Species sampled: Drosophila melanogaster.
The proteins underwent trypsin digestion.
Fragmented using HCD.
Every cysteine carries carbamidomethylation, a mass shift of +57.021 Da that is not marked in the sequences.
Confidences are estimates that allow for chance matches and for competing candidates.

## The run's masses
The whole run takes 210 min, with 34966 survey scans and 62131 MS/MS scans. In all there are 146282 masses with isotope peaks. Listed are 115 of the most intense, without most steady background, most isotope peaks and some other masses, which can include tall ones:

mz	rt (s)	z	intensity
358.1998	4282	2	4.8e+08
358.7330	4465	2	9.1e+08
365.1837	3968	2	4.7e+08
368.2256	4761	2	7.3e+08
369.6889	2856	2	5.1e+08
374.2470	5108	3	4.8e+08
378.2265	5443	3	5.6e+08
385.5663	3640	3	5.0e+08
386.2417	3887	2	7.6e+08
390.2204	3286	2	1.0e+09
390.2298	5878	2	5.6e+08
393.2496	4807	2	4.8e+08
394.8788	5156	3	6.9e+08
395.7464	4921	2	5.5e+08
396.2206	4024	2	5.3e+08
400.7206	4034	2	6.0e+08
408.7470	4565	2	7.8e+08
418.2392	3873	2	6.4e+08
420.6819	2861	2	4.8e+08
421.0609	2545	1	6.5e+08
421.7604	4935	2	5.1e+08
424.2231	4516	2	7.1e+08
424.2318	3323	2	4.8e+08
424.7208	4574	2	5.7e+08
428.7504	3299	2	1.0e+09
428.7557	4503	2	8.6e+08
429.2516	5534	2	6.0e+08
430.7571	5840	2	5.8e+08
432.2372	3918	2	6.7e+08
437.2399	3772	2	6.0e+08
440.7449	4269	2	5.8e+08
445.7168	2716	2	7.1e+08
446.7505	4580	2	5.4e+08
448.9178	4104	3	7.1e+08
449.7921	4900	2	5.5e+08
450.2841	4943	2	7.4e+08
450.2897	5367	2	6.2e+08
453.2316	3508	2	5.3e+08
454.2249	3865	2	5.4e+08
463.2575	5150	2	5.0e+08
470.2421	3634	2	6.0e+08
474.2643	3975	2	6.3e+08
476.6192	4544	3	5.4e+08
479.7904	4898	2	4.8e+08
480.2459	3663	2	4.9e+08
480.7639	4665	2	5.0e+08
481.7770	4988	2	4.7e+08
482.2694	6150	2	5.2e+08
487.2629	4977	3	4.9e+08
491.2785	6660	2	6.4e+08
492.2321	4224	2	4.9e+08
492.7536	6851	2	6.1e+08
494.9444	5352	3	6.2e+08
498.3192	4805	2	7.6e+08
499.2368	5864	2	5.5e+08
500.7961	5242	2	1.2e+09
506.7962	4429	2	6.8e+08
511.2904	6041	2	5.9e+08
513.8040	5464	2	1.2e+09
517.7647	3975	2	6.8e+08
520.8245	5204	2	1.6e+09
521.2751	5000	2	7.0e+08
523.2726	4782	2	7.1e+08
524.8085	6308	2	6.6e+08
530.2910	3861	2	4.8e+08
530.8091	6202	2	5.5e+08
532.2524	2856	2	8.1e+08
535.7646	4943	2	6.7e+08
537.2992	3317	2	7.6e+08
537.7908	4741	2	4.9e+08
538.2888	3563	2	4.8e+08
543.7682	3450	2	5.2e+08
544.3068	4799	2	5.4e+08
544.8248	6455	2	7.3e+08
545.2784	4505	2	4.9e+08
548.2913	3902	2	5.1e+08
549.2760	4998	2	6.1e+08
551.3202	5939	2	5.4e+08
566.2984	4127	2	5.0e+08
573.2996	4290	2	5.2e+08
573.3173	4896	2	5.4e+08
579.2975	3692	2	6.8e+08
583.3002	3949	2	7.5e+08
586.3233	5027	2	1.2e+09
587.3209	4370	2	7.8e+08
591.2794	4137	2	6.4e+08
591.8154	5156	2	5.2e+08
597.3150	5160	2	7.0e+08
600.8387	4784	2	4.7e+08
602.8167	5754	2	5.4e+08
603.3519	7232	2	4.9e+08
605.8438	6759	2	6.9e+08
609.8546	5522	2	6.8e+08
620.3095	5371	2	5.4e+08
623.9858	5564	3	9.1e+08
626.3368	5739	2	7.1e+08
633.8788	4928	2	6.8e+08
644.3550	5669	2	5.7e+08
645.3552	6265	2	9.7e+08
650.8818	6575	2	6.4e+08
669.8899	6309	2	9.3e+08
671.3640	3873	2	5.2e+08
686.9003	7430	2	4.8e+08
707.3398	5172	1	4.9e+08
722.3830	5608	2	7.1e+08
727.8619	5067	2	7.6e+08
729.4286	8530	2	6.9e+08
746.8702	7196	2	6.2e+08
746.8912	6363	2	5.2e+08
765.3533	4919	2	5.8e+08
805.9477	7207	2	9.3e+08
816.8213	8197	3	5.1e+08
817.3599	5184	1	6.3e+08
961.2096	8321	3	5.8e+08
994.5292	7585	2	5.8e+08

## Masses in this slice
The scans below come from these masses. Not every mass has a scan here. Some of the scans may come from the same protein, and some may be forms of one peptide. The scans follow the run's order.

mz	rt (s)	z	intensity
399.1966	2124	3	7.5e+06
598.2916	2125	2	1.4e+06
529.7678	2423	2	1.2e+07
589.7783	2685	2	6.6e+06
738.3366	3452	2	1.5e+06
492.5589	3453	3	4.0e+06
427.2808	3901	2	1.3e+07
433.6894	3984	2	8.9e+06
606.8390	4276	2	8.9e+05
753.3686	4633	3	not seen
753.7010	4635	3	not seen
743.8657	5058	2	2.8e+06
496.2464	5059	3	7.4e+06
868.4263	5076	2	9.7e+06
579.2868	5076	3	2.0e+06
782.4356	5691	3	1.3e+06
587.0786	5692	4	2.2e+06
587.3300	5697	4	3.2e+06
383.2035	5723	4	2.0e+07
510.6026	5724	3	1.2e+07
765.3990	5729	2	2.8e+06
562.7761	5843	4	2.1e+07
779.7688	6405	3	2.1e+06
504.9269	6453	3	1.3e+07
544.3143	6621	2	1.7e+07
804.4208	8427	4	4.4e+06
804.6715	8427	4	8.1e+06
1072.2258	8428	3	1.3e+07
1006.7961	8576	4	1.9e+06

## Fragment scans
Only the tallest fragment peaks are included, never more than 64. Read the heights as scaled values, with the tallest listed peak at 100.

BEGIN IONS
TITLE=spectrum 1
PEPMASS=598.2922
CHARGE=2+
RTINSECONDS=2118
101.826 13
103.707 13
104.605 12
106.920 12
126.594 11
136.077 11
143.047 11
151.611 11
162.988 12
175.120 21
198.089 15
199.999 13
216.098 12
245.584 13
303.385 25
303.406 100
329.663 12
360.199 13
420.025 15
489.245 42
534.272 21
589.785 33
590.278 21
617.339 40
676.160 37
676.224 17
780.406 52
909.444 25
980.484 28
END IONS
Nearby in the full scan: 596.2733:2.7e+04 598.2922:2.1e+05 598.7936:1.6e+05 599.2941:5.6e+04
Peptide: QSAEYKENAR (0.99)
Source protein: Probable methylcrotonoyl-CoA carboxylase beta chain, mitochondrial (Mccc2, Q9V9A7)
Peak annotations:
m/z 136.077: Y immonium
m/z 175.120: y1
m/z 198.089: b2-H2O
m/z 216.098: b2
m/z 360.199: y3
m/z 489.245: y4
m/z 589.785: precursor-NH3²⁺
m/z 617.339: y5
m/z 780.406: y6
m/z 909.444: y7
m/z 980.484: y8

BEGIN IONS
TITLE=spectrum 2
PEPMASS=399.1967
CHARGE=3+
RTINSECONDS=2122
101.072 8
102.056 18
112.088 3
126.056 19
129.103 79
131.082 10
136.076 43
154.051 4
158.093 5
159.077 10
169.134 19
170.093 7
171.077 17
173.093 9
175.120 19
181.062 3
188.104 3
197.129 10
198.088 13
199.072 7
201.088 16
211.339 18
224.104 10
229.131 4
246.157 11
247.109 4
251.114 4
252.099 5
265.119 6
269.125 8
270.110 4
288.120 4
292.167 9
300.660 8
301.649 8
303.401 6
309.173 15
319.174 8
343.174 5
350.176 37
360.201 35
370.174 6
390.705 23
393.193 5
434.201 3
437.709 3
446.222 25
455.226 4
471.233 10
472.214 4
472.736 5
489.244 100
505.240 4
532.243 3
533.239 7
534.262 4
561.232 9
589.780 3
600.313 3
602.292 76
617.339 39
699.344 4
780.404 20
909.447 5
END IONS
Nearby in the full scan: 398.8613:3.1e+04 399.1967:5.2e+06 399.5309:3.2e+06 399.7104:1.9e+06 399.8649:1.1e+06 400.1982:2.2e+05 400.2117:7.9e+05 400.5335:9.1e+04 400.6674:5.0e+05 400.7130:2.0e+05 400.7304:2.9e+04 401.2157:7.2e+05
Same neutral mass as scan 1, at another charge and at about the same time. The peaks in common include scan 1's y1, y3, y4, y5, y6 and y7.
Peptide: QSAEYKENAR (0.99)
Source protein: Probable methylcrotonoyl-CoA carboxylase beta chain, mitochondrial (Mccc2, Q9V9A7)
Peak annotations:
m/z 101.072: a1
m/z 102.056: E immonium
m/z 112.088: R-NH3 immonium
m/z 131.082: int(SA-CO)
m/z 136.076: Y immonium
m/z 158.093: y1-NH3
m/z 159.077: int(SA)
m/z 173.093: int(AE-CO)
m/z 175.120: y1
m/z 188.104: a2
m/z 198.088: b2-H2O
m/z 199.072: b2-NH3
m/z 201.088: int(AE)
m/z 229.131: y2-NH3
m/z 246.157: y2
m/z 269.125: b3-H2O
m/z 270.110: b3-NH3
m/z 288.120: int(SAE)
m/z 292.167: int(YK)
m/z 300.660: y5-NH3²⁺
m/z 309.173: y5²⁺
m/z 343.174: y3-NH3
m/z 360.201: y3
m/z 390.705: y6²⁺
m/z 393.193: precursor-H2O³⁺
m/z 446.222: y7-H2O²⁺
m/z 455.226: y7²⁺
m/z 471.233: y4-H2O
m/z 472.214: y4-NH3
m/z 489.244: y4
m/z 534.262: y9²⁺
m/z 561.232: b5-H2O
m/z 600.313: y5-NH3
m/z 617.339: y5
m/z 780.404: y6
m/z 909.447: y7
Likely also present: VPPADGSR (2+), giving b2 197.129, y3 319.174, y4 434.201, y5 505.240, y6 602.292, y7 699.344

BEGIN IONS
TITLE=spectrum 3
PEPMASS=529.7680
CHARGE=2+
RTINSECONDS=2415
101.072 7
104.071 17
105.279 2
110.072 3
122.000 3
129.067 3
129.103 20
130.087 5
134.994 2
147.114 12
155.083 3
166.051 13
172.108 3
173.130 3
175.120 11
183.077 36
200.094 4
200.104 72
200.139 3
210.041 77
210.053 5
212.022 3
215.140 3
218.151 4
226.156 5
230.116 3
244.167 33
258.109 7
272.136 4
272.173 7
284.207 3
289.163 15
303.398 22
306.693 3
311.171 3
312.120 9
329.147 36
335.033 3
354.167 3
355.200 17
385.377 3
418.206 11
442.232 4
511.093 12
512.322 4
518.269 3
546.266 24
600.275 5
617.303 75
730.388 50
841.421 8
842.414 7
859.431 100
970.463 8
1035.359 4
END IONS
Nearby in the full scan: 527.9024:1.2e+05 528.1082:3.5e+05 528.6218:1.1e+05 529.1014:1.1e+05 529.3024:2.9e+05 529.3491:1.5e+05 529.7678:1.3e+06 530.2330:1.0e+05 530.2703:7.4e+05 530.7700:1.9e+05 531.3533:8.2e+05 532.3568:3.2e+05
Peptide: AQEIAQENR (0.99)
Source protein: Probable methylcrotonoyl-CoA carboxylase beta chain, mitochondrial (Mccc2, Q9V9A7)
Peak annotations:
m/z 101.072: Q immonium
m/z 172.108: a2
m/z 175.120: y1
m/z 183.077: b2-NH3
m/z 200.104: b2
m/z 230.116: int(QE-CO)
m/z 258.109: int(QE)
m/z 272.136: y2-NH3
m/z 289.163: y2
m/z 312.120: b3-NH3
m/z 329.147: b3
m/z 418.206: y3
m/z 442.232: b4
m/z 546.266: y4
m/z 600.275: y5-NH3
m/z 617.303: y5
m/z 730.388: y6
m/z 841.421: y7-H2O
m/z 859.431: y7
m/z 970.463: y8-NH3

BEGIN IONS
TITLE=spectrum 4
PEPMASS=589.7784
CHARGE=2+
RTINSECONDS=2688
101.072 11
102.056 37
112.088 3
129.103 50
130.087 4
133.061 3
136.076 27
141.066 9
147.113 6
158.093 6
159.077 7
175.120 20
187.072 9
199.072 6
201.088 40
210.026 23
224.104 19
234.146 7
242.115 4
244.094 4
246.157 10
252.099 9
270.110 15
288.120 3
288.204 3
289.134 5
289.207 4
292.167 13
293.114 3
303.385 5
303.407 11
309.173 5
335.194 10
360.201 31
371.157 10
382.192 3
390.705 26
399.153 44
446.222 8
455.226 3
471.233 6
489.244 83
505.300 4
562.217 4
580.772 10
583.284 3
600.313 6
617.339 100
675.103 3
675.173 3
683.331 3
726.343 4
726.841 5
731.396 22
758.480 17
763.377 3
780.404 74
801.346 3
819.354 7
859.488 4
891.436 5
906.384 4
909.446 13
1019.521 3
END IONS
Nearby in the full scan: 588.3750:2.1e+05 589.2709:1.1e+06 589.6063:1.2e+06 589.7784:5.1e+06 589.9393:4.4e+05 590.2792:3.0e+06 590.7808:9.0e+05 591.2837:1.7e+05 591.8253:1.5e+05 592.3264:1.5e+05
Compared with scan 2, this peptide measures about 17.03 Da lighter. The peaks in common include that scan's y3, y4, y5, y5²⁺, y6, y6²⁺, y7 and y7²⁺.
Peptide: [Gln->pyro-Glu]-QSAEYKENAR (0.99)
Source protein: Probable methylcrotonoyl-CoA carboxylase beta chain, mitochondrial (Mccc2, Q9V9A7)
Peak annotations:
m/z 101.072: Q immonium
m/z 102.056: E immonium
m/z 112.088: R-NH3 immonium
m/z 136.076: Y immonium
m/z 141.066: int(SA-H2O)
m/z 158.093: y1-NH3
m/z 159.077: int(SA)
m/z 175.120: y1
m/z 199.072: b2
m/z 201.088: int(AE)
m/z 242.115: a3
m/z 244.094: int(EN)
m/z 246.157: y2
m/z 252.099: b3-H2O
m/z 270.110: b3
m/z 288.120: int(SAE)
m/z 292.167: int(YK)
m/z 293.114: int(EY)
m/z 309.173: y5²⁺
m/z 360.201: y3
m/z 371.157: a4
m/z 382.192: y6-NH3²⁺
m/z 390.705: y6²⁺
m/z 399.153: b4
m/z 446.222: y7-H2O²⁺
m/z 455.226: y7²⁺
m/z 471.233: y4-H2O
m/z 489.244: y4
m/z 562.217: b5
m/z 580.772: precursor-H2O²⁺
m/z 600.313: y5-NH3
m/z 617.339: y5
m/z 763.377: y6-NH3
m/z 780.404: y6
m/z 801.346: b7-H2O
m/z 819.354: b7
m/z 891.436: y7-H2O
m/z 909.446: y7
Likely also present: ADQSSEECKPEAVTSK (3+), giving y1 147.113, b2 187.072, y2 234.146, y3 335.194, y5 505.300, y7 731.396, y8 859.488, y9 1019.521

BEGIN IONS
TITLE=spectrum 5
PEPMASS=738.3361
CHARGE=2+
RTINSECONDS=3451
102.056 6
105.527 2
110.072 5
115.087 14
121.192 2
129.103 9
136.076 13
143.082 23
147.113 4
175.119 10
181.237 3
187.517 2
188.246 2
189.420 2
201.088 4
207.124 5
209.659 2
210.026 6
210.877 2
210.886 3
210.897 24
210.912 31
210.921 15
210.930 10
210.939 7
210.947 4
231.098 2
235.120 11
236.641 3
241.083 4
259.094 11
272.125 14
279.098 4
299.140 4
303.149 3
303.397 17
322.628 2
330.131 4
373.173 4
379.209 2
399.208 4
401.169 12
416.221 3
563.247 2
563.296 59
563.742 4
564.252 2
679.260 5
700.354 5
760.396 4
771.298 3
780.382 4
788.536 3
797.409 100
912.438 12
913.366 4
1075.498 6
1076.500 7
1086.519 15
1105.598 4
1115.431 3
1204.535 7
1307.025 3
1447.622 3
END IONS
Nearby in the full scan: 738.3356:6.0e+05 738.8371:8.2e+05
Peptide: AAEEYDPHPQYR (0.99)
Source protein: RH13984p (Ccp84Ab, Q8SZL4)
Peak annotations:
m/z 102.056: E immonium
m/z 110.072: H immonium
m/z 115.087: a2
m/z 136.076: Y immonium
m/z 143.082: b2
m/z 175.119: y1
m/z 201.088: int(AE)
m/z 207.124: int(PH-CO)
m/z 231.098: int(EE-CO)
m/z 235.120: int(PH)
m/z 241.083: int(EE-H2O)
m/z 259.094: int(EE)
m/z 272.125: b3
m/z 279.098: int(YD)
m/z 330.131: int(AEE)
m/z 373.173: a4
m/z 399.208: y6²⁺
m/z 401.169: b4
m/z 563.296: y4
m/z 679.260: b6
m/z 700.354: y5
m/z 780.382: y6-NH3
m/z 797.409: y6
m/z 912.438: y7
m/z 913.366: b8
m/z 1075.498: y8
m/z 1076.500: y8 iso1
m/z 1204.535: y9

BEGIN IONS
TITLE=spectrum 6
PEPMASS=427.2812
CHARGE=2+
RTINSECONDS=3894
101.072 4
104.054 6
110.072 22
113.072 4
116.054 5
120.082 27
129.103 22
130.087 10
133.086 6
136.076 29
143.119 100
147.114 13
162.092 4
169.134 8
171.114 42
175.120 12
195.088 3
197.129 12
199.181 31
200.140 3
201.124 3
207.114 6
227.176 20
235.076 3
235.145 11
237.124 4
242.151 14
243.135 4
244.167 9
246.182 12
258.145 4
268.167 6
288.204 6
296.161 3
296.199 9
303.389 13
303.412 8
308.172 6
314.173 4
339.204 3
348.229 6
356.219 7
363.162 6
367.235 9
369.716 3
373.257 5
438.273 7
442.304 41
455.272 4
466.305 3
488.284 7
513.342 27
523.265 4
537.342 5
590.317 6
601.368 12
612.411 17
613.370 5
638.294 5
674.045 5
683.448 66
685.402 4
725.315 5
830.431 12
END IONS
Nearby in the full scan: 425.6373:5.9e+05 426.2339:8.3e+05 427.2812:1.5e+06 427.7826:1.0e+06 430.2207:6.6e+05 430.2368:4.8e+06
Peptide: AVAVAPVVK (0.99)
Source protein: RH13984p (Ccp84Ab, Q8SZL4)
Peak annotations:
m/z 129.103: y1-H2O
m/z 130.087: y1-NH3
m/z 143.119: a2
m/z 147.114: y1
m/z 169.134: int(PV-CO)
m/z 171.114: b2
m/z 197.129: int(PV)
m/z 242.151: b3
m/z 246.182: y2
m/z 268.167: int(VAP)
m/z 296.199: int(PVV)
m/z 339.204: int(AVAP)
m/z 367.235: int(VAPV)
m/z 442.304: y4
m/z 513.342: y5
m/z 612.411: y6
m/z 683.448: y7

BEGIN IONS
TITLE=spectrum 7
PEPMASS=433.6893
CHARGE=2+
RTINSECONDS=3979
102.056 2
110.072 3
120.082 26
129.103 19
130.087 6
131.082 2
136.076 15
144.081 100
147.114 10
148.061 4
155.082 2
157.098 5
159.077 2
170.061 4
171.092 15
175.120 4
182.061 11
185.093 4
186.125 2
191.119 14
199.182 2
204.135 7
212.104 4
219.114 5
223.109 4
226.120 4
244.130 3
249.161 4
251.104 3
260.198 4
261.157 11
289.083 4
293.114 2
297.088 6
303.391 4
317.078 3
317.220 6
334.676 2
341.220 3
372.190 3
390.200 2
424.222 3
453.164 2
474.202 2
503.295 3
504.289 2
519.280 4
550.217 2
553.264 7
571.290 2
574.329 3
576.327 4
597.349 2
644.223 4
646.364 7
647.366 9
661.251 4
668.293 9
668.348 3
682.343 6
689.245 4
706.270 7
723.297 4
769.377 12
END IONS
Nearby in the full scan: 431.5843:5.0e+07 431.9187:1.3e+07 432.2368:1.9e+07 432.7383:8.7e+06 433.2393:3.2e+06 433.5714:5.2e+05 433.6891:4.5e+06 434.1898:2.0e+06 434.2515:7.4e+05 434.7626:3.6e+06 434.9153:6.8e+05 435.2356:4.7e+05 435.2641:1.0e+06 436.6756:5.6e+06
Peptide: KDCDSGGK (0.35)
Source protein: fumarate hydratase (Fum2, Q9W3X5), if the peptide is right
Peak annotations:
m/z 129.103: y1-H2O
m/z 130.087: y1-NH3
m/z 147.114: y1
m/z 186.125: y2-H2O
m/z 204.135: y2
m/z 223.109: y5-H2O²⁺
m/z 226.120: b2-H2O
m/z 244.130: b2
m/z 261.157: y3

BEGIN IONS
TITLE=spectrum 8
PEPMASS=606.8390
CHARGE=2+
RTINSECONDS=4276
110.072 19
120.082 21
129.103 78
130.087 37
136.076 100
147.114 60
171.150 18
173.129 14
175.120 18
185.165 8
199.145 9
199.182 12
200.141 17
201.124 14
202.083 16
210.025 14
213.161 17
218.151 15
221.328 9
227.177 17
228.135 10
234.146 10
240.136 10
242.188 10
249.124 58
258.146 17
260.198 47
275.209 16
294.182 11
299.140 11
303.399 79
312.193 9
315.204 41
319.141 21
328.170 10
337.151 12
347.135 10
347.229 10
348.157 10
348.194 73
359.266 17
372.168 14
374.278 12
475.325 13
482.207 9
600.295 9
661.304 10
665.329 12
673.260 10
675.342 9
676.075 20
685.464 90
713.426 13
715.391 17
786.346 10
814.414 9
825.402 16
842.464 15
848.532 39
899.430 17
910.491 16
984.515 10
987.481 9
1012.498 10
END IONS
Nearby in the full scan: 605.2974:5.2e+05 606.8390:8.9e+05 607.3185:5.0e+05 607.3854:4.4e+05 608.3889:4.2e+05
Peptide: GGSYYPITVKK (0.99)
Source protein: Probable methylcrotonoyl-CoA carboxylase beta chain, mitochondrial (Mccc2, Q9V9A7)
Peak annotations:
m/z 129.103: y1-H2O
m/z 130.087: y1-NH3
m/z 136.076: Y immonium
m/z 147.114: y1
m/z 202.083: b3
m/z 275.209: y2
m/z 294.182: int(PIT-H2O)
m/z 312.193: int(PIT)
m/z 347.135: b4-H2O
m/z 374.278: y3
m/z 475.325: y4
m/z 685.464: y6
m/z 848.532: y7
Likely also present: AYHEGDLLPAK (2+), giving y2 218.151, y3 315.204, b3 372.168, b6 673.260, y7 713.426, b7 786.346, y8 842.464, b8 899.430

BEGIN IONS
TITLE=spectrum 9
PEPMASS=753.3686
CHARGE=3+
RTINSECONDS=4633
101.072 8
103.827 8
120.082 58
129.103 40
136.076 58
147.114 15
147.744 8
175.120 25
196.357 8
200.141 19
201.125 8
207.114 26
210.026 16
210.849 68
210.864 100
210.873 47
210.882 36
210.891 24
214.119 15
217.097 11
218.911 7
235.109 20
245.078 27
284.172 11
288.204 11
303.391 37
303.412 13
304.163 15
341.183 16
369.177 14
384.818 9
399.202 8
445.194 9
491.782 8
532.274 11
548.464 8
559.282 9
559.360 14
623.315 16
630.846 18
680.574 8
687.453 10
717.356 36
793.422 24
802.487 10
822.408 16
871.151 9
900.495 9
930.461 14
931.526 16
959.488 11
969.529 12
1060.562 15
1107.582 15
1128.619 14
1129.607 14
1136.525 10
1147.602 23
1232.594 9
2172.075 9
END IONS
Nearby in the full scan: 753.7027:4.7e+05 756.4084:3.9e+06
Peptide: FSYGVDDKLTGDNKGQVEER picked at isotope +1 (0.90)
Source protein: RH13984p (Ccp84Ab, Q8SZL4)
Peak annotations:
m/z 101.072: Q immonium
m/z 120.082: F immonium
m/z 136.076: Y immonium
m/z 175.120: y1
m/z 207.114: a2
m/z 217.097: b2-H2O
m/z 235.109: b2
m/z 304.163: y2
m/z 532.274: y4
m/z 717.356: y6
m/z 930.461: y17²⁺
m/z 959.488: y8
m/z 1232.594: y11

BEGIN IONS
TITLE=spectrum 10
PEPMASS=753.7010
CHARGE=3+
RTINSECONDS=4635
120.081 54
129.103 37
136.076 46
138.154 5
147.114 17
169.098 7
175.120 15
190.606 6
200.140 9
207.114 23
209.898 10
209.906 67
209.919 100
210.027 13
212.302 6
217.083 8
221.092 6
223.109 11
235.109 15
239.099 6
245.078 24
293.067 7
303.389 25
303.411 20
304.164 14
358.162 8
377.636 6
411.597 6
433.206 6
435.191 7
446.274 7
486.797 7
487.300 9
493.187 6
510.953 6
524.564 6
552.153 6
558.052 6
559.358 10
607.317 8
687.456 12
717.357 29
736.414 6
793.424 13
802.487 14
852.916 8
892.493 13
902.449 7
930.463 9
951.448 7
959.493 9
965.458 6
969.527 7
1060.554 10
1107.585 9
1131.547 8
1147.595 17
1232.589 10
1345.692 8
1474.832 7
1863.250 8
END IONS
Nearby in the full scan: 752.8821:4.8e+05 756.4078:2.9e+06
Peptide: FSYGVDDKLTGDNKGQVEER picked at isotope +2 (0.99)
Source protein: RH13984p (Ccp84Ab, Q8SZL4)
Peak annotations:
m/z 120.081: F immonium
m/z 136.076: Y immonium
m/z 175.120: y1
m/z 207.114: a2
m/z 235.109: b2
m/z 304.164: y2
m/z 358.162: int(VEE)
m/z 433.206: y3
m/z 435.191: int(YGVD)
m/z 717.357: y6
m/z 930.463: y17²⁺
m/z 959.493: y8
m/z 1131.547: y10
m/z 1232.589: y11
m/z 1345.692: y12

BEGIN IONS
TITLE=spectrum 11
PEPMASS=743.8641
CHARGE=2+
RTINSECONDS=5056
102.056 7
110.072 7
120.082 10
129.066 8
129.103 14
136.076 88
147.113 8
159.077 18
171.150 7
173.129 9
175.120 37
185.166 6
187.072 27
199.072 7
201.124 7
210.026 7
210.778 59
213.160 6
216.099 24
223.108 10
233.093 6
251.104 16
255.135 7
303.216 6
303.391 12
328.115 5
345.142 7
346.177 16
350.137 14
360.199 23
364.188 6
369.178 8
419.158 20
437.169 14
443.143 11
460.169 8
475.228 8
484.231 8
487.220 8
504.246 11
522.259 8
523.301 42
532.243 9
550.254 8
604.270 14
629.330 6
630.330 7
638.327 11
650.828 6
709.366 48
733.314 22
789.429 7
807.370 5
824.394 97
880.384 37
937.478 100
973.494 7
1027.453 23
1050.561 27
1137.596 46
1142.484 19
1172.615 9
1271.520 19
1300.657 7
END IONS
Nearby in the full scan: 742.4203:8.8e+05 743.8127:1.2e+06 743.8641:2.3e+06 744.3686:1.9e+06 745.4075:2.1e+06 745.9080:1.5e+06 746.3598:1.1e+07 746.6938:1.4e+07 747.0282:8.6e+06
Peptide: GEYSLIDADGYKR (0.99)
Source protein: RH13984p (Ccp84Ab, Q8SZL4)
Peak annotations:
m/z 102.056: E immonium
m/z 136.076: Y immonium
m/z 159.077: a2
m/z 173.129: int(SL-CO)
m/z 175.120: y1
m/z 187.072: b2
m/z 201.124: int(SL)
m/z 223.108: int(YS-CO)
m/z 233.093: int(YS-H2O)
m/z 251.104: int(YS)
m/z 303.216: y2
m/z 346.177: y6-H2O²⁺
m/z 350.137: b3
m/z 364.188: int(YSL)
m/z 419.158: b4-H2O
m/z 437.169: b4
m/z 522.259: a5
m/z 523.301: y4
m/z 532.243: b5-H2O
m/z 550.254: b5
m/z 638.327: y5
m/z 650.828: y11²⁺
m/z 709.366: y6
m/z 807.370: y7-NH3
m/z 824.394: y7
m/z 937.478: y8
m/z 1050.561: y9
m/z 1137.596: y10
m/z 1300.657: y11
Likely also present: TNEDFFEEDGQR (2+), giving b2 216.099, b3 345.142, y3 360.199, b4 460.169, y4 475.228, y5 604.270, y6 733.314, y7 880.384, y8 1027.453, y9 1142.484, y10 1271.520

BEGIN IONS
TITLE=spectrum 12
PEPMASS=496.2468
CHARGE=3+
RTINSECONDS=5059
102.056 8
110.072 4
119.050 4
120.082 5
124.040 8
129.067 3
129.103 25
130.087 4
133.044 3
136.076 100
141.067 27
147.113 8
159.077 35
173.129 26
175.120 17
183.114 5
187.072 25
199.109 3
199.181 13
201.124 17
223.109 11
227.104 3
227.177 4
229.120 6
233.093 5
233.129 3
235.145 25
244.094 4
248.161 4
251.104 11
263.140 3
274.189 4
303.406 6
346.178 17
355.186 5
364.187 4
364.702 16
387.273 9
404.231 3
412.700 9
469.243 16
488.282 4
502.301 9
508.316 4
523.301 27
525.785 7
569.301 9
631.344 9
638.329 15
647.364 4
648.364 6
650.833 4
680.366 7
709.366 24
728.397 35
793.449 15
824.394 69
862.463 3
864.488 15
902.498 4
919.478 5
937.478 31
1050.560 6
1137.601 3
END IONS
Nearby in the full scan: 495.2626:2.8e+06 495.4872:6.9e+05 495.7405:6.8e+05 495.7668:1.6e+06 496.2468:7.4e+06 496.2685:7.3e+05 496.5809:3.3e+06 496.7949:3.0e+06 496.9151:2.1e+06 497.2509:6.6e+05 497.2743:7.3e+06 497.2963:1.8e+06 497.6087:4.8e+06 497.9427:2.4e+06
Same neutral mass as scan 11, in a different charge state and at about the same time. Recurring here: scan 11's y4, y5, y6, y7, y8, y9, y10 and y11²⁺.
Peptide: GEYSLIDADGYKR (0.99)
Source protein: RH13984p (Ccp84Ab, Q8SZL4)
Peak annotations:
m/z 102.056: E immonium
m/z 136.076: Y immonium
m/z 159.077: a2
m/z 173.129: int(SL-CO)
m/z 175.120: y1
m/z 183.114: int(SL-H2O)
m/z 187.072: b2
m/z 199.181: int(LI-CO)
m/z 201.124: int(SL)
m/z 223.109: int(YS-CO)
m/z 227.177: int(LI)
m/z 229.120: int(ID)
m/z 233.093: int(YS-H2O)
m/z 244.094: int(ADG)
m/z 251.104: int(YS)
m/z 346.178: y6-H2O²⁺
m/z 355.186: y6²⁺
m/z 364.187: int(YSL)
m/z 412.700: y7²⁺
m/z 469.243: y8²⁺
m/z 523.301: y4
m/z 525.785: y9²⁺
m/z 569.301: y10²⁺
m/z 638.329: y5
m/z 650.833: y11²⁺
m/z 709.366: y6
m/z 824.394: y7
m/z 937.478: y8
m/z 1050.560: y9
m/z 1137.601: y10

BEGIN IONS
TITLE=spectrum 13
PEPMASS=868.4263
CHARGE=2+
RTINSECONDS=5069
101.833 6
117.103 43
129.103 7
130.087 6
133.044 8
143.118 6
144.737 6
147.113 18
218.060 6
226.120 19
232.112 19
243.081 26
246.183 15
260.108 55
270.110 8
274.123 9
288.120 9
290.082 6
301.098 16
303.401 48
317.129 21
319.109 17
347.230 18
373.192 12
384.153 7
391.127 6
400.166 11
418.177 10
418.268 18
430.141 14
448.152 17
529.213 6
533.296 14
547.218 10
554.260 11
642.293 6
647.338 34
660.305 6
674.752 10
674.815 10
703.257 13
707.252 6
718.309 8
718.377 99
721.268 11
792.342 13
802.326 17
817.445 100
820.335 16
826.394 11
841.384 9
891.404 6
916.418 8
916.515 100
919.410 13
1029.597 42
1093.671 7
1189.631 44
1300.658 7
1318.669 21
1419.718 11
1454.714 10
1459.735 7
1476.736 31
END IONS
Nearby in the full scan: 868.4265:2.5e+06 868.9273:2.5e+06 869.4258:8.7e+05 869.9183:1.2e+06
Peptide: VCGTECLVVANDATVK (0.99)
Source protein: Probable methylcrotonoyl-CoA carboxylase beta chain, mitochondrial (Mccc2, Q9V9A7)
Peak annotations:
m/z 129.103: y1-H2O
m/z 130.087: y1-NH3
m/z 133.044: C(cam) immonium
m/z 147.113: y1
m/z 218.060: int(CG)
m/z 232.112: a2
m/z 246.183: y2
m/z 260.108: b2
m/z 270.110: int(GTE-H2O)
m/z 274.123: int(CL)
m/z 288.120: int(GTE)
m/z 290.082: int(EC)
m/z 301.098: int(CGT-H2O)
m/z 317.129: b3
m/z 319.109: int(CGT)
m/z 347.230: y3
m/z 373.192: int(CLV)
m/z 391.127: int(TEC)
m/z 400.166: b4-H2O
m/z 418.177: b4
m/z 418.268: y4
m/z 448.152: int(CGTE)
m/z 529.213: b5-H2O
m/z 533.296: y5
m/z 547.218: b5
m/z 647.338: y6
m/z 707.252: b6
m/z 718.377: y7
m/z 792.342: a7
m/z 802.326: b7-H2O
m/z 817.445: y8
m/z 820.335: b7
m/z 916.515: y9
m/z 919.410: b8
m/z 1029.597: y10
m/z 1189.631: y11
m/z 1300.658: y12-H2O
m/z 1318.669: y12
m/z 1419.718: y13
m/z 1476.736: y14

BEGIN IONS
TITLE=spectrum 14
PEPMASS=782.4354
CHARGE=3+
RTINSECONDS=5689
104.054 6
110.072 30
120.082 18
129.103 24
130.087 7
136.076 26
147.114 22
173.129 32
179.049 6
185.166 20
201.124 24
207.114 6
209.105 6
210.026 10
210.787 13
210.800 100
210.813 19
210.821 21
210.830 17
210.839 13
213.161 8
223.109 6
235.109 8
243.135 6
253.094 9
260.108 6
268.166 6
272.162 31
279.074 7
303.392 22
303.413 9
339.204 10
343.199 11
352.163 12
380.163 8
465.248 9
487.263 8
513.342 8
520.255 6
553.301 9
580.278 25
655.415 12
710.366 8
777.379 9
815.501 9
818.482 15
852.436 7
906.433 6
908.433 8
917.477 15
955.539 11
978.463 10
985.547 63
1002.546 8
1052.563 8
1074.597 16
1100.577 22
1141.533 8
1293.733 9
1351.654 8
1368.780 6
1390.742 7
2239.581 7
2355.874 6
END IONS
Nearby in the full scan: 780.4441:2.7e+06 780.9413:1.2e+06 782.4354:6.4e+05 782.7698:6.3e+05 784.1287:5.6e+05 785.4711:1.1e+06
Peptide: TVAAPVAHYAAPAVAHYAAPAVVK (0.90)
Source protein: a variant or close relative of RH13984p (Ccp84Ab, Q8SZL4)
Peak annotations:
m/z 110.072: H immonium
m/z 129.103: y1-H2O
m/z 130.087: y1-NH3
m/z 136.076: Y immonium
m/z 147.114: y1
m/z 173.129: y3²⁺
m/z 201.124: b2
m/z 268.166: int(APV)
m/z 272.162: b3
m/z 339.204: int(VAAP)
m/z 343.199: b4
m/z 513.342: y5
m/z 655.415: y7
m/z 818.482: y8
m/z 955.539: y9
m/z 1052.563: b11
m/z 1293.733: y13
m/z 1390.742: b15

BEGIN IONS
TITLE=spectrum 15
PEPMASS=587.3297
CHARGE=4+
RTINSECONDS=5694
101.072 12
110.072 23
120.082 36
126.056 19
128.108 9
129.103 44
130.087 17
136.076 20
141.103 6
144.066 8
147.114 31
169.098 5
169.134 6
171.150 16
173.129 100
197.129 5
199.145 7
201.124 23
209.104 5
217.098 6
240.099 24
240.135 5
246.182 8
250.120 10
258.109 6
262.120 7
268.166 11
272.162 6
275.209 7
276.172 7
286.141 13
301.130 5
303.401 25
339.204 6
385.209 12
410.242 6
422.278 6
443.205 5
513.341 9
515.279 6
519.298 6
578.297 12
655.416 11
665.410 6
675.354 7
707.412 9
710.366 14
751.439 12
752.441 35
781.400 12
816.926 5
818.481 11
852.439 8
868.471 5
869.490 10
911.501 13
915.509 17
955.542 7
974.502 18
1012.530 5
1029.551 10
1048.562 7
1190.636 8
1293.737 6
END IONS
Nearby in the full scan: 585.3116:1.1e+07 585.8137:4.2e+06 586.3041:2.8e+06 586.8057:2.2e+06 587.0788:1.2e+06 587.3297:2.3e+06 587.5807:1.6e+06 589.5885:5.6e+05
Peptide: TVAAPVAHYAAPAVAHYAAPAVVK picked at isotope +1 (0.90)
Source protein: a variant or close relative of RH13984p (Ccp84Ab, Q8SZL4)
Peak annotations:
m/z 110.072: H immonium
m/z 129.103: y1-H2O
m/z 130.087: y1-NH3
m/z 136.076: Y immonium
m/z 147.114: y1
m/z 173.129: y3²⁺
m/z 201.124: b2
m/z 240.135: int(AAP)
m/z 246.182: y2
m/z 268.166: int(APV)
m/z 272.162: b3
m/z 339.204: int(VAAP)
m/z 443.205: int(AHYA)
m/z 513.341: y5
m/z 655.416: y7
m/z 818.481: y8
m/z 868.471: y17²⁺
m/z 955.542: y9
m/z 1293.737: y13

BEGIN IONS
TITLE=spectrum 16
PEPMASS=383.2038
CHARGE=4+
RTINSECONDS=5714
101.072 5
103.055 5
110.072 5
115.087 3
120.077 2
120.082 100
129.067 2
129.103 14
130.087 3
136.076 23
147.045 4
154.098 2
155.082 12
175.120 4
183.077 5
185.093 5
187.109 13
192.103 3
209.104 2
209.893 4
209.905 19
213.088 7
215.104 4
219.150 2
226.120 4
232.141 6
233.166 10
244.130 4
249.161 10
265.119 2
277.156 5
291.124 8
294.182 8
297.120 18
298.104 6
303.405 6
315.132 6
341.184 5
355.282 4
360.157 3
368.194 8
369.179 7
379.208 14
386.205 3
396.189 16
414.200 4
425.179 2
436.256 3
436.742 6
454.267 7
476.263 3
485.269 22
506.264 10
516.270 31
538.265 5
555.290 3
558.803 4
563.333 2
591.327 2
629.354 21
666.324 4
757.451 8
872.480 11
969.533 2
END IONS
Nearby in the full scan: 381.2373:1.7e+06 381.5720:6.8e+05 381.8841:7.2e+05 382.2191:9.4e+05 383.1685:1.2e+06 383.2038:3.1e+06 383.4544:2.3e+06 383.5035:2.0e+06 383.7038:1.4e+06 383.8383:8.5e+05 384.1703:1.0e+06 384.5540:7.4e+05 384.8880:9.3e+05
Peptide: QADVFPDKLHFGR (0.99)
Source protein: Probable methylcrotonoyl-CoA carboxylase beta chain, mitochondrial (Mccc2, Q9V9A7)
Peak annotations:
m/z 101.072: a1
m/z 110.072: H immonium
m/z 120.082: F immonium
m/z 175.120: y1
m/z 183.077: b2-NH3
m/z 185.093: int(PD-CO)
m/z 187.109: int(DV-CO)
m/z 213.088: int(PD)
m/z 215.104: int(DV)
m/z 232.141: y2
m/z 244.130: int(DK)
m/z 297.120: b3-H2O
m/z 298.104: b3-NH3
m/z 315.132: b3
m/z 341.184: int(PDK)
m/z 360.157: int(FPD)
m/z 379.208: y3
m/z 386.205: a4
m/z 396.189: b4-H2O
m/z 414.200: b4
m/z 436.742: y7²⁺
m/z 454.267: int(PDKL)
m/z 476.263: y8-H2O²⁺
m/z 485.269: y8²⁺
m/z 516.270: y4
m/z 558.803: y9²⁺
m/z 591.327: int(PDKLH)
m/z 629.354: y5
m/z 757.451: y6
m/z 872.480: y7
m/z 969.533: y8

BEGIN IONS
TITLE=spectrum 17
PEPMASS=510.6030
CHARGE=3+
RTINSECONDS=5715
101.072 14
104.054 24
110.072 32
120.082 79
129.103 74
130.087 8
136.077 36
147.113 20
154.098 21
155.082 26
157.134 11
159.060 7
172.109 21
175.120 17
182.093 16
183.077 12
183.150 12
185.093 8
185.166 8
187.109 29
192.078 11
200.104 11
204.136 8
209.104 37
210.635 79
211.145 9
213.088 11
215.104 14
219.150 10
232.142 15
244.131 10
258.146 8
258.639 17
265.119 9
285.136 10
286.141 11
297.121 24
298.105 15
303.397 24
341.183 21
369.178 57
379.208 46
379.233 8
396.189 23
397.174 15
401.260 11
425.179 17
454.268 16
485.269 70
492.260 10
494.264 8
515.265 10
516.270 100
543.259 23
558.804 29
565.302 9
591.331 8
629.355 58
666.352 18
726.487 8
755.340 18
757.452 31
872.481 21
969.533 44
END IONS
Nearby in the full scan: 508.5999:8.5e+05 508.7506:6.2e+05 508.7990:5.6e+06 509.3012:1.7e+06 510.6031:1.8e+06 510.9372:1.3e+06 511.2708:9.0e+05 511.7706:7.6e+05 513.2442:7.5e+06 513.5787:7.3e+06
Same neutral mass as scan 16, at another charge and at about the same time. The peaks in common include that scan's y3, y4, y5, y6, y7, y8, y8²⁺ and y9²⁺.
Peptide: QADVFPDKLHFGR (0.99)
Source protein: Probable methylcrotonoyl-CoA carboxylase beta chain, mitochondrial (Mccc2, Q9V9A7)
Peak annotations:
m/z 101.072: a1
m/z 110.072: H immonium
m/z 120.082: F immonium
m/z 172.109: a2
m/z 175.120: y1
m/z 182.093: b2-H2O
m/z 183.077: b2-NH3
m/z 185.093: int(PD-CO)
m/z 187.109: int(DV-CO)
m/z 200.104: b2
m/z 213.088: int(PD)
m/z 215.104: int(DV)
m/z 232.142: y2
m/z 244.131: int(DK)
m/z 258.639: y4²⁺
m/z 285.136: int(HF)
m/z 286.141: int(ADV)
m/z 297.121: b3-H2O
m/z 298.105: b3-NH3
m/z 341.183: int(PDK)
m/z 379.208: y3
m/z 379.233: y6²⁺
m/z 396.189: b4-H2O
m/z 397.174: b4-NH3
m/z 454.268: int(PDKL)
m/z 485.269: y8²⁺
m/z 516.270: y4
m/z 543.259: b5-H2O
m/z 558.804: y9²⁺
m/z 591.331: int(PDKLH)
m/z 629.355: y5
m/z 755.340: b7-H2O
m/z 757.452: y6
m/z 872.481: y7
m/z 969.533: y8

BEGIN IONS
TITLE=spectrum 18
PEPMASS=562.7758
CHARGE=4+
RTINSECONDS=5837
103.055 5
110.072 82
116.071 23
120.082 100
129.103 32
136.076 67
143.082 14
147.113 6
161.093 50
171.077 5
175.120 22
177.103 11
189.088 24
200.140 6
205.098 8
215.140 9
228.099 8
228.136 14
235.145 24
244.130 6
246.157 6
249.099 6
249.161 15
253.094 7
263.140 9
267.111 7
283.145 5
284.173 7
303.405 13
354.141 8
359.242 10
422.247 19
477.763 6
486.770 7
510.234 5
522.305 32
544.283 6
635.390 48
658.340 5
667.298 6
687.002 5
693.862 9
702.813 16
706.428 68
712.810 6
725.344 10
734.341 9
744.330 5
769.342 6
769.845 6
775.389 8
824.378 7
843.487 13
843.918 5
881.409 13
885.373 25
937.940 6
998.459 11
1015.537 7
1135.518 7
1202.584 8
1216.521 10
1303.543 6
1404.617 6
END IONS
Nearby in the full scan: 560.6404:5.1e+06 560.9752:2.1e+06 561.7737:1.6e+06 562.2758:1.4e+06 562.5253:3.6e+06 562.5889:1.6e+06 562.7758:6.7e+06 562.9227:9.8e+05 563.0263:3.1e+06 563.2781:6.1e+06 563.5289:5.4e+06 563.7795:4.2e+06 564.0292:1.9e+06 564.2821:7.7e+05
Peptide: TSGVTDHYALDDEHALYLAR picked at isotope +1 (0.99)
Source protein: Probable methylcrotonoyl-CoA carboxylase beta chain, mitochondrial (Mccc2, Q9V9A7)
Peak annotations:
m/z 110.072: H immonium
m/z 136.076: Y immonium
m/z 161.093: a2
m/z 171.077: b2-H2O
m/z 175.120: y1
m/z 189.088: b2
m/z 228.099: b3-H2O
m/z 244.130: int(SGV)
m/z 246.157: y2
m/z 249.099: int(EH-H2O)
m/z 253.094: int(DH)
m/z 267.111: int(EH)
m/z 354.141: int(TDH)
m/z 359.242: y3
m/z 422.247: y7²⁺
m/z 477.763: y8-H2O²⁺
m/z 486.770: y8²⁺
m/z 522.305: y4
m/z 544.283: y9²⁺
m/z 635.390: y5
m/z 658.340: y11²⁺
m/z 687.002: y18³⁺
m/z 693.862: y12²⁺
m/z 706.428: y6
m/z 775.389: y13²⁺
m/z 843.487: y7
m/z 843.918: y14²⁺
m/z 1202.584: y10

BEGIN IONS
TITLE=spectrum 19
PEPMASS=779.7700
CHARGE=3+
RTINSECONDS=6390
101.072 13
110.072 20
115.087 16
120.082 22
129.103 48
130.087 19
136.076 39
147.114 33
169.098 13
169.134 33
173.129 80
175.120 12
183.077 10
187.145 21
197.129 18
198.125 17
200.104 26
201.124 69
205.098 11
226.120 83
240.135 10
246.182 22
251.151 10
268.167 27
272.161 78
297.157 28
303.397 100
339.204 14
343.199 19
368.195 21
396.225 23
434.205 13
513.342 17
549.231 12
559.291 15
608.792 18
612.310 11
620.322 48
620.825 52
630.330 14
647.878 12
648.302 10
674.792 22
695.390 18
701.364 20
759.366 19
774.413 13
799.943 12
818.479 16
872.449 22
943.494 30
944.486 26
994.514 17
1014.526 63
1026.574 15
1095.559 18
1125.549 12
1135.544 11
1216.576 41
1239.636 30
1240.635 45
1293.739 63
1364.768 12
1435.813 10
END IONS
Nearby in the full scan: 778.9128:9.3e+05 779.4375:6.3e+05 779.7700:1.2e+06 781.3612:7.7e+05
Peptide: TVAAPVAQYAAPAVAHYAAPAVVK picked at isotope +1 (0.99)
Source protein: RH13984p (Ccp84Ab, Q8SZL4)
Peak annotations:
m/z 101.072: Q immonium
m/z 110.072: H immonium
m/z 129.103: y1-H2O
m/z 130.087: y1-NH3
m/z 136.076: Y immonium
m/z 147.114: y1
m/z 173.129: y3²⁺
m/z 201.124: b2
m/z 240.135: int(AAP)
m/z 246.182: y2
m/z 268.167: int(APV)
m/z 272.161: b3
m/z 339.204: int(VAAP)
m/z 343.199: b4
m/z 396.225: int(PVAQ)
m/z 434.205: int(AQYA)
m/z 513.342: y5
m/z 559.291: int(PVAQY)
m/z 630.330: int(PVAQYA)
m/z 799.943: y16²⁺
m/z 818.479: y8
m/z 1026.574: y10
m/z 1293.739: y13
m/z 1364.768: y14
m/z 1435.813: y15

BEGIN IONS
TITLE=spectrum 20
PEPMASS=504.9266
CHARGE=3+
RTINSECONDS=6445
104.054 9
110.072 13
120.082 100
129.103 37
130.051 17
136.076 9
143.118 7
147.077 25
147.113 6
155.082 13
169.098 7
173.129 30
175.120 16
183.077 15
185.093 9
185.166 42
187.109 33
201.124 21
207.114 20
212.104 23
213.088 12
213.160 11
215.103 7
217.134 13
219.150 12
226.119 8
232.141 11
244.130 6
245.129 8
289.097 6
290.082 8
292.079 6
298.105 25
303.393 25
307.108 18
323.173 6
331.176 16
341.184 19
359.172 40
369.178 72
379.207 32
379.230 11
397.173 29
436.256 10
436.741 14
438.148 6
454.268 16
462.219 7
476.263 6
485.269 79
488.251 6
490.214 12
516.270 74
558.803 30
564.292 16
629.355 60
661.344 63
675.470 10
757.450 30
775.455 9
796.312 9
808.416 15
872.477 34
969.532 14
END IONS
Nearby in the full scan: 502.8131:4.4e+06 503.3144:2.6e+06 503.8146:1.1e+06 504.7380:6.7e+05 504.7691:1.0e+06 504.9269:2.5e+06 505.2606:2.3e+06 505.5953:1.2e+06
Against scan 16, the neutral mass is about 17.03 Da lighter. Recurring here: scan 16's y4, y5, y6, y7, y7²⁺, y8, y8²⁺ and y9²⁺. Moved by the same mass: scan 16's b3 to 298.105, b4 to 397.173.
Peptide: [Gln->pyro-Glu]-QADVFPDKLHFGR (0.99)
Source protein: Probable methylcrotonoyl-CoA carboxylase beta chain, mitochondrial (Mccc2, Q9V9A7)
Peak annotations:
m/z 110.072: H immonium
m/z 120.082: F immonium
m/z 155.082: a2
m/z 175.120: y1
m/z 183.077: b2
m/z 185.093: int(PD-CO)
m/z 187.109: int(DV-CO)
m/z 213.088: int(PD)
m/z 215.103: int(DV)
m/z 217.134: int(FP-CO)
m/z 232.141: y2
m/z 244.130: int(DK)
m/z 245.129: int(FP)
m/z 298.105: b3
m/z 341.184: int(PDK)
m/z 369.178: a4
m/z 379.207: y3
m/z 379.230: y6²⁺
m/z 397.173: b4
m/z 436.741: y7²⁺
m/z 454.268: int(PDKL)
m/z 476.263: y8-H2O²⁺
m/z 485.269: y8²⁺
m/z 488.251: int(FPDK)
m/z 516.270: y4
m/z 558.803: y9²⁺
m/z 629.355: y5
m/z 757.450: y6
m/z 872.477: y7
m/z 969.532: y8

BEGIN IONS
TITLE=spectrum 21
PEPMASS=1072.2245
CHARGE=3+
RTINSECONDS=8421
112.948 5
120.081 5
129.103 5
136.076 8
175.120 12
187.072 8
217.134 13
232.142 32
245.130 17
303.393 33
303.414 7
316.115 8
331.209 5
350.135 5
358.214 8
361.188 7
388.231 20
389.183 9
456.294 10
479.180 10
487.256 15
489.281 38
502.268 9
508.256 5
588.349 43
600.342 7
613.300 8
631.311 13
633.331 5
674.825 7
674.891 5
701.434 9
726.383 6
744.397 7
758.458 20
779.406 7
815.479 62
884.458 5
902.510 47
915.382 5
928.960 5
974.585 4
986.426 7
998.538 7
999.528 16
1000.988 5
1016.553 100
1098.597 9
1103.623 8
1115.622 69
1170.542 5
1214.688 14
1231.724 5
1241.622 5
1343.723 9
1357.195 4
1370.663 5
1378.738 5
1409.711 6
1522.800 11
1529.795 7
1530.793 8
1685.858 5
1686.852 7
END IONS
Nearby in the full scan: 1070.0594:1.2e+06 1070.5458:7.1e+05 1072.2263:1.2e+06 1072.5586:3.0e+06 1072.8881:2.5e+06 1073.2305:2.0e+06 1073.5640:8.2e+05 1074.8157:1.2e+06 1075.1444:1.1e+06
Peptide: GSPFLELSALAGHELYGEEVVNSGGIVTGVGR (0.99)
Source protein: Probable methylcrotonoyl-CoA carboxylase beta chain, mitochondrial (Mccc2, Q9V9A7)
Peak annotations:
m/z 120.081: F immonium
m/z 136.076: Y immonium
m/z 175.120: y1
m/z 187.072: int(GE)
m/z 217.134: int(PF-CO)
m/z 232.142: y2
m/z 245.130: int(PF)
m/z 316.115: int(GEE)
m/z 331.209: y3
m/z 350.135: int(YGE)
m/z 358.214: int(PFL)
m/z 361.188: a4
m/z 388.231: y4
m/z 389.183: b4
m/z 479.180: int(YGEE)
m/z 487.256: int(PFLE)
m/z 489.281: y5
m/z 502.268: b5
m/z 588.349: y6
m/z 600.342: int(PFLEL)
m/z 613.300: b6-H2O
m/z 631.311: b6
m/z 701.434: y7
m/z 726.383: b7-H2O
m/z 744.397: b7
m/z 758.458: y8
m/z 815.479: y9
m/z 884.458: b9-H2O
m/z 902.510: y10
m/z 998.538: y11-H2O
m/z 999.528: y11-NH3
m/z 1000.988: b19²⁺
m/z 1016.553: y11
m/z 1098.597: y12-NH3
m/z 1115.622: y12
m/z 1214.688: y13
m/z 1343.723: y14
m/z 1357.195: y27²⁺
m/z 1409.711: b14
m/z 1522.800: b15
m/z 1529.795: y16
m/z 1530.793: y16 iso1
m/z 1685.858: b16
m/z 1686.852: b16 iso1

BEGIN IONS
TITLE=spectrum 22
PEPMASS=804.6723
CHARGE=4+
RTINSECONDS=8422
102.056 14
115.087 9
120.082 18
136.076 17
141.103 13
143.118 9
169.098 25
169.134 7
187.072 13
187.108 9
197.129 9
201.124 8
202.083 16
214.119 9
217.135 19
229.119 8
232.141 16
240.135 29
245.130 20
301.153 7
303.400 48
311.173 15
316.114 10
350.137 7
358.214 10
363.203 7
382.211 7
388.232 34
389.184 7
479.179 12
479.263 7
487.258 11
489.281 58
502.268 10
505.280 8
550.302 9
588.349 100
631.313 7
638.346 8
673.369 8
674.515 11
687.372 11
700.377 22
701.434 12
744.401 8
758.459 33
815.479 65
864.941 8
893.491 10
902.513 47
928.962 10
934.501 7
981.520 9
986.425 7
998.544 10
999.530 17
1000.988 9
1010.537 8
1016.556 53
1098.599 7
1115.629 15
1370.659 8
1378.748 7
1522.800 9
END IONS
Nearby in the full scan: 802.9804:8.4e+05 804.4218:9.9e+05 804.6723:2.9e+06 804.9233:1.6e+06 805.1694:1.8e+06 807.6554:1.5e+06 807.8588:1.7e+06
Peptide: GSPFLELSALAGHELYGEEVVNSGGIVTGVGR picked at isotope +1 (0.99)
Source protein: Probable methylcrotonoyl-CoA carboxylase beta chain, mitochondrial (Mccc2, Q9V9A7)
Peak annotations:
m/z 102.056: E immonium
m/z 120.082: F immonium
m/z 136.076: Y immonium
m/z 187.072: int(GE)
m/z 201.124: int(LS)
m/z 202.083: int(NS)
m/z 214.119: a3
m/z 217.135: int(PF-CO)
m/z 229.119: int(EV)
m/z 232.141: y2
m/z 245.130: int(PF)
m/z 301.153: int(VNS)
m/z 316.114: int(GEE)
m/z 350.137: int(YGE)
m/z 358.214: int(PFL)
m/z 388.232: y4
m/z 389.184: b4
m/z 479.179: int(YGEE)
m/z 487.258: int(PFLE)
m/z 489.281: y5
m/z 502.268: b5
m/z 588.349: y6
m/z 631.313: b6
m/z 687.372: int(PFLELS)
m/z 701.434: y7
m/z 744.401: b7
m/z 758.459: y8
m/z 815.479: y9
m/z 902.513: y10
m/z 998.544: y11-H2O
m/z 999.530: y11-NH3
m/z 1000.988: b19²⁺
m/z 1016.556: y11
m/z 1098.599: y12-NH3
m/z 1115.629: y12
m/z 1522.800: b15

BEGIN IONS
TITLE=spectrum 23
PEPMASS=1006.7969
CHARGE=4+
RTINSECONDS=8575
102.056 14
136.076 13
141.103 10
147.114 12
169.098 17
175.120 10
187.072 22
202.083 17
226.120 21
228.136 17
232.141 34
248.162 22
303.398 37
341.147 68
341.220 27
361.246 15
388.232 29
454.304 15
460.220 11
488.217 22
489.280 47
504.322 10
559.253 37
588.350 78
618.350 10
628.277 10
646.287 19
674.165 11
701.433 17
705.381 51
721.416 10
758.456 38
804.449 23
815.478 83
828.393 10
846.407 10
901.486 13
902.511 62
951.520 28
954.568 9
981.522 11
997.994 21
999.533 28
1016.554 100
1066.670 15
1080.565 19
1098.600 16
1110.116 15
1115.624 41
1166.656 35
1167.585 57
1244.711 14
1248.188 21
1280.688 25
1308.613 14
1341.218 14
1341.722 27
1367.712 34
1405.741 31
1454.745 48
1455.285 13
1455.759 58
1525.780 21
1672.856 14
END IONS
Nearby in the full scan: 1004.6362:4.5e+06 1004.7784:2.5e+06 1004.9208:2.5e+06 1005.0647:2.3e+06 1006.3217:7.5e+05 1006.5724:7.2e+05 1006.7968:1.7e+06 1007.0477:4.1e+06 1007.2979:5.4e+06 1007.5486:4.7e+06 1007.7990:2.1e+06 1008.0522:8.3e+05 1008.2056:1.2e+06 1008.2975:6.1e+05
Against scan 21, this peptide measures about 809.51 Da heavier. Shared peaks include scan 21's y5, y6, y7, y8, y9, y10, y11 and y12. Shifted by that mass, divided by the ion's charge: that scan's b19²⁺ to 1405.741 (b26²⁺ here).
Peptide: INLLLDKGSPFLELSALAGHELYGEEVVNSGGIVTGVGR (0.99)
Source protein: Probable methylcrotonoyl-CoA carboxylase beta chain, mitochondrial (Mccc2, Q9V9A7)
Peak annotations:
m/z 102.056: E immonium
m/z 136.076: Y immonium
m/z 175.120: y1
m/z 187.072: int(GE)
m/z 202.083: int(NS)
m/z 228.136: b2
m/z 232.141: y2
m/z 341.220: b3
m/z 388.232: y4
m/z 454.304: b4
m/z 489.280: y5
m/z 588.350: y6
m/z 701.433: y7
m/z 758.456: y8
m/z 815.478: y9
m/z 902.511: y10
m/z 954.568: b9
m/z 999.533: y11-NH3
m/z 1016.554: y11
m/z 1098.600: y12-NH3
m/z 1110.116: b21²⁺
m/z 1115.624: y12
m/z 1166.656: b22²⁺
m/z 1248.188: b23²⁺
m/z 1341.218: b25²⁺
m/z 1341.722: b25²⁺ iso1
m/z 1405.741: b26²⁺
m/z 1455.285: b27²⁺
m/z 1455.759: y15-NH3

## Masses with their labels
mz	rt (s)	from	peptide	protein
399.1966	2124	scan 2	QSAEYKENAR	Mccc2
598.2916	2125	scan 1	QSAEYKENAR	Mccc2
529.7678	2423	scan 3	AQEIAQENR	Mccc2
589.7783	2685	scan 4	[Gln->pyro-Glu]-QSAEYKENAR	Mccc2
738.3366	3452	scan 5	AAEEYDPHPQYR	Ccp84Ab
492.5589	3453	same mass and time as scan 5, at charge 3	AAEEYDPHPQYR	Ccp84Ab
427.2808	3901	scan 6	AVAVAPVVK	Ccp84Ab
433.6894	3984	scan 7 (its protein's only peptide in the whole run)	KDCDSGGK (only a guess)	Fum2, if the peptide is right (rests on one peptide)
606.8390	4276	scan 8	GGSYYPITVKK	Mccc2
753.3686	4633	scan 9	FSYGVDDKLTGDNKGQVEER picked at isotope +1	Ccp84Ab
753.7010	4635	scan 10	FSYGVDDKLTGDNKGQVEER picked at isotope +2	Ccp84Ab
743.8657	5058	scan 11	GEYSLIDADGYKR	Ccp84Ab
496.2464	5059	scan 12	GEYSLIDADGYKR	Ccp84Ab
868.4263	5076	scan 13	VCGTECLVVANDATVK	Mccc2
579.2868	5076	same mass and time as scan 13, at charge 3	VCGTECLVVANDATVK	Mccc2
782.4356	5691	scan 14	TVAAPVAHYAAPAVAHYAAPAVVK	a variant or close relative of Ccp84Ab
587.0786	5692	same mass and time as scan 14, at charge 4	TVAAPVAHYAAPAVAHYAAPAVVK	a variant or close relative of Ccp84Ab
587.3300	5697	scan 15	TVAAPVAHYAAPAVAHYAAPAVVK picked at isotope +1	a variant or close relative of Ccp84Ab
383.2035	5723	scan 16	QADVFPDKLHFGR	Mccc2
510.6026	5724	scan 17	QADVFPDKLHFGR	Mccc2
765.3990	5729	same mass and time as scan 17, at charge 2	QADVFPDKLHFGR	Mccc2
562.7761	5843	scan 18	TSGVTDHYALDDEHALYLAR picked at isotope +1	Mccc2
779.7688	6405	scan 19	TVAAPVAQYAAPAVAHYAAPAVVK picked at isotope +1	Ccp84Ab
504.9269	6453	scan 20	[Gln->pyro-Glu]-QADVFPDKLHFGR	Mccc2
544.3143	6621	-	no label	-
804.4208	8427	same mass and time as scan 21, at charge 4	GSPFLELSALAGHELYGEEVVNSGGIVTGVGR	Mccc2
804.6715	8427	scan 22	GSPFLELSALAGHELYGEEVVNSGGIVTGVGR picked at isotope +1	Mccc2
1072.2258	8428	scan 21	GSPFLELSALAGHELYGEEVVNSGGIVTGVGR	Mccc2
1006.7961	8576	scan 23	INLLLDKGSPFLELSALAGHELYGEEVVNSGGIVTGVGR	Mccc2

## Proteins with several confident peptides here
- Scans 1, 2, 3, 4, 8, 13, 16, 17, 18, 20, 21, 22 and 23: 8 peptides of Probable methylcrotonoyl-CoA carboxylase beta chain, mitochondrial (Mccc2, Q9V9A7). These scans cover residues 37-46, 86-151, 155-163, 180-192 and 268-287 of its 578 residues.
- Scans 5, 6, 9, 10, 11, 12, 14, 15 and 19: 6 peptides of RH13984p (Ccp84Ab, Q8SZL4) or of its close relatives.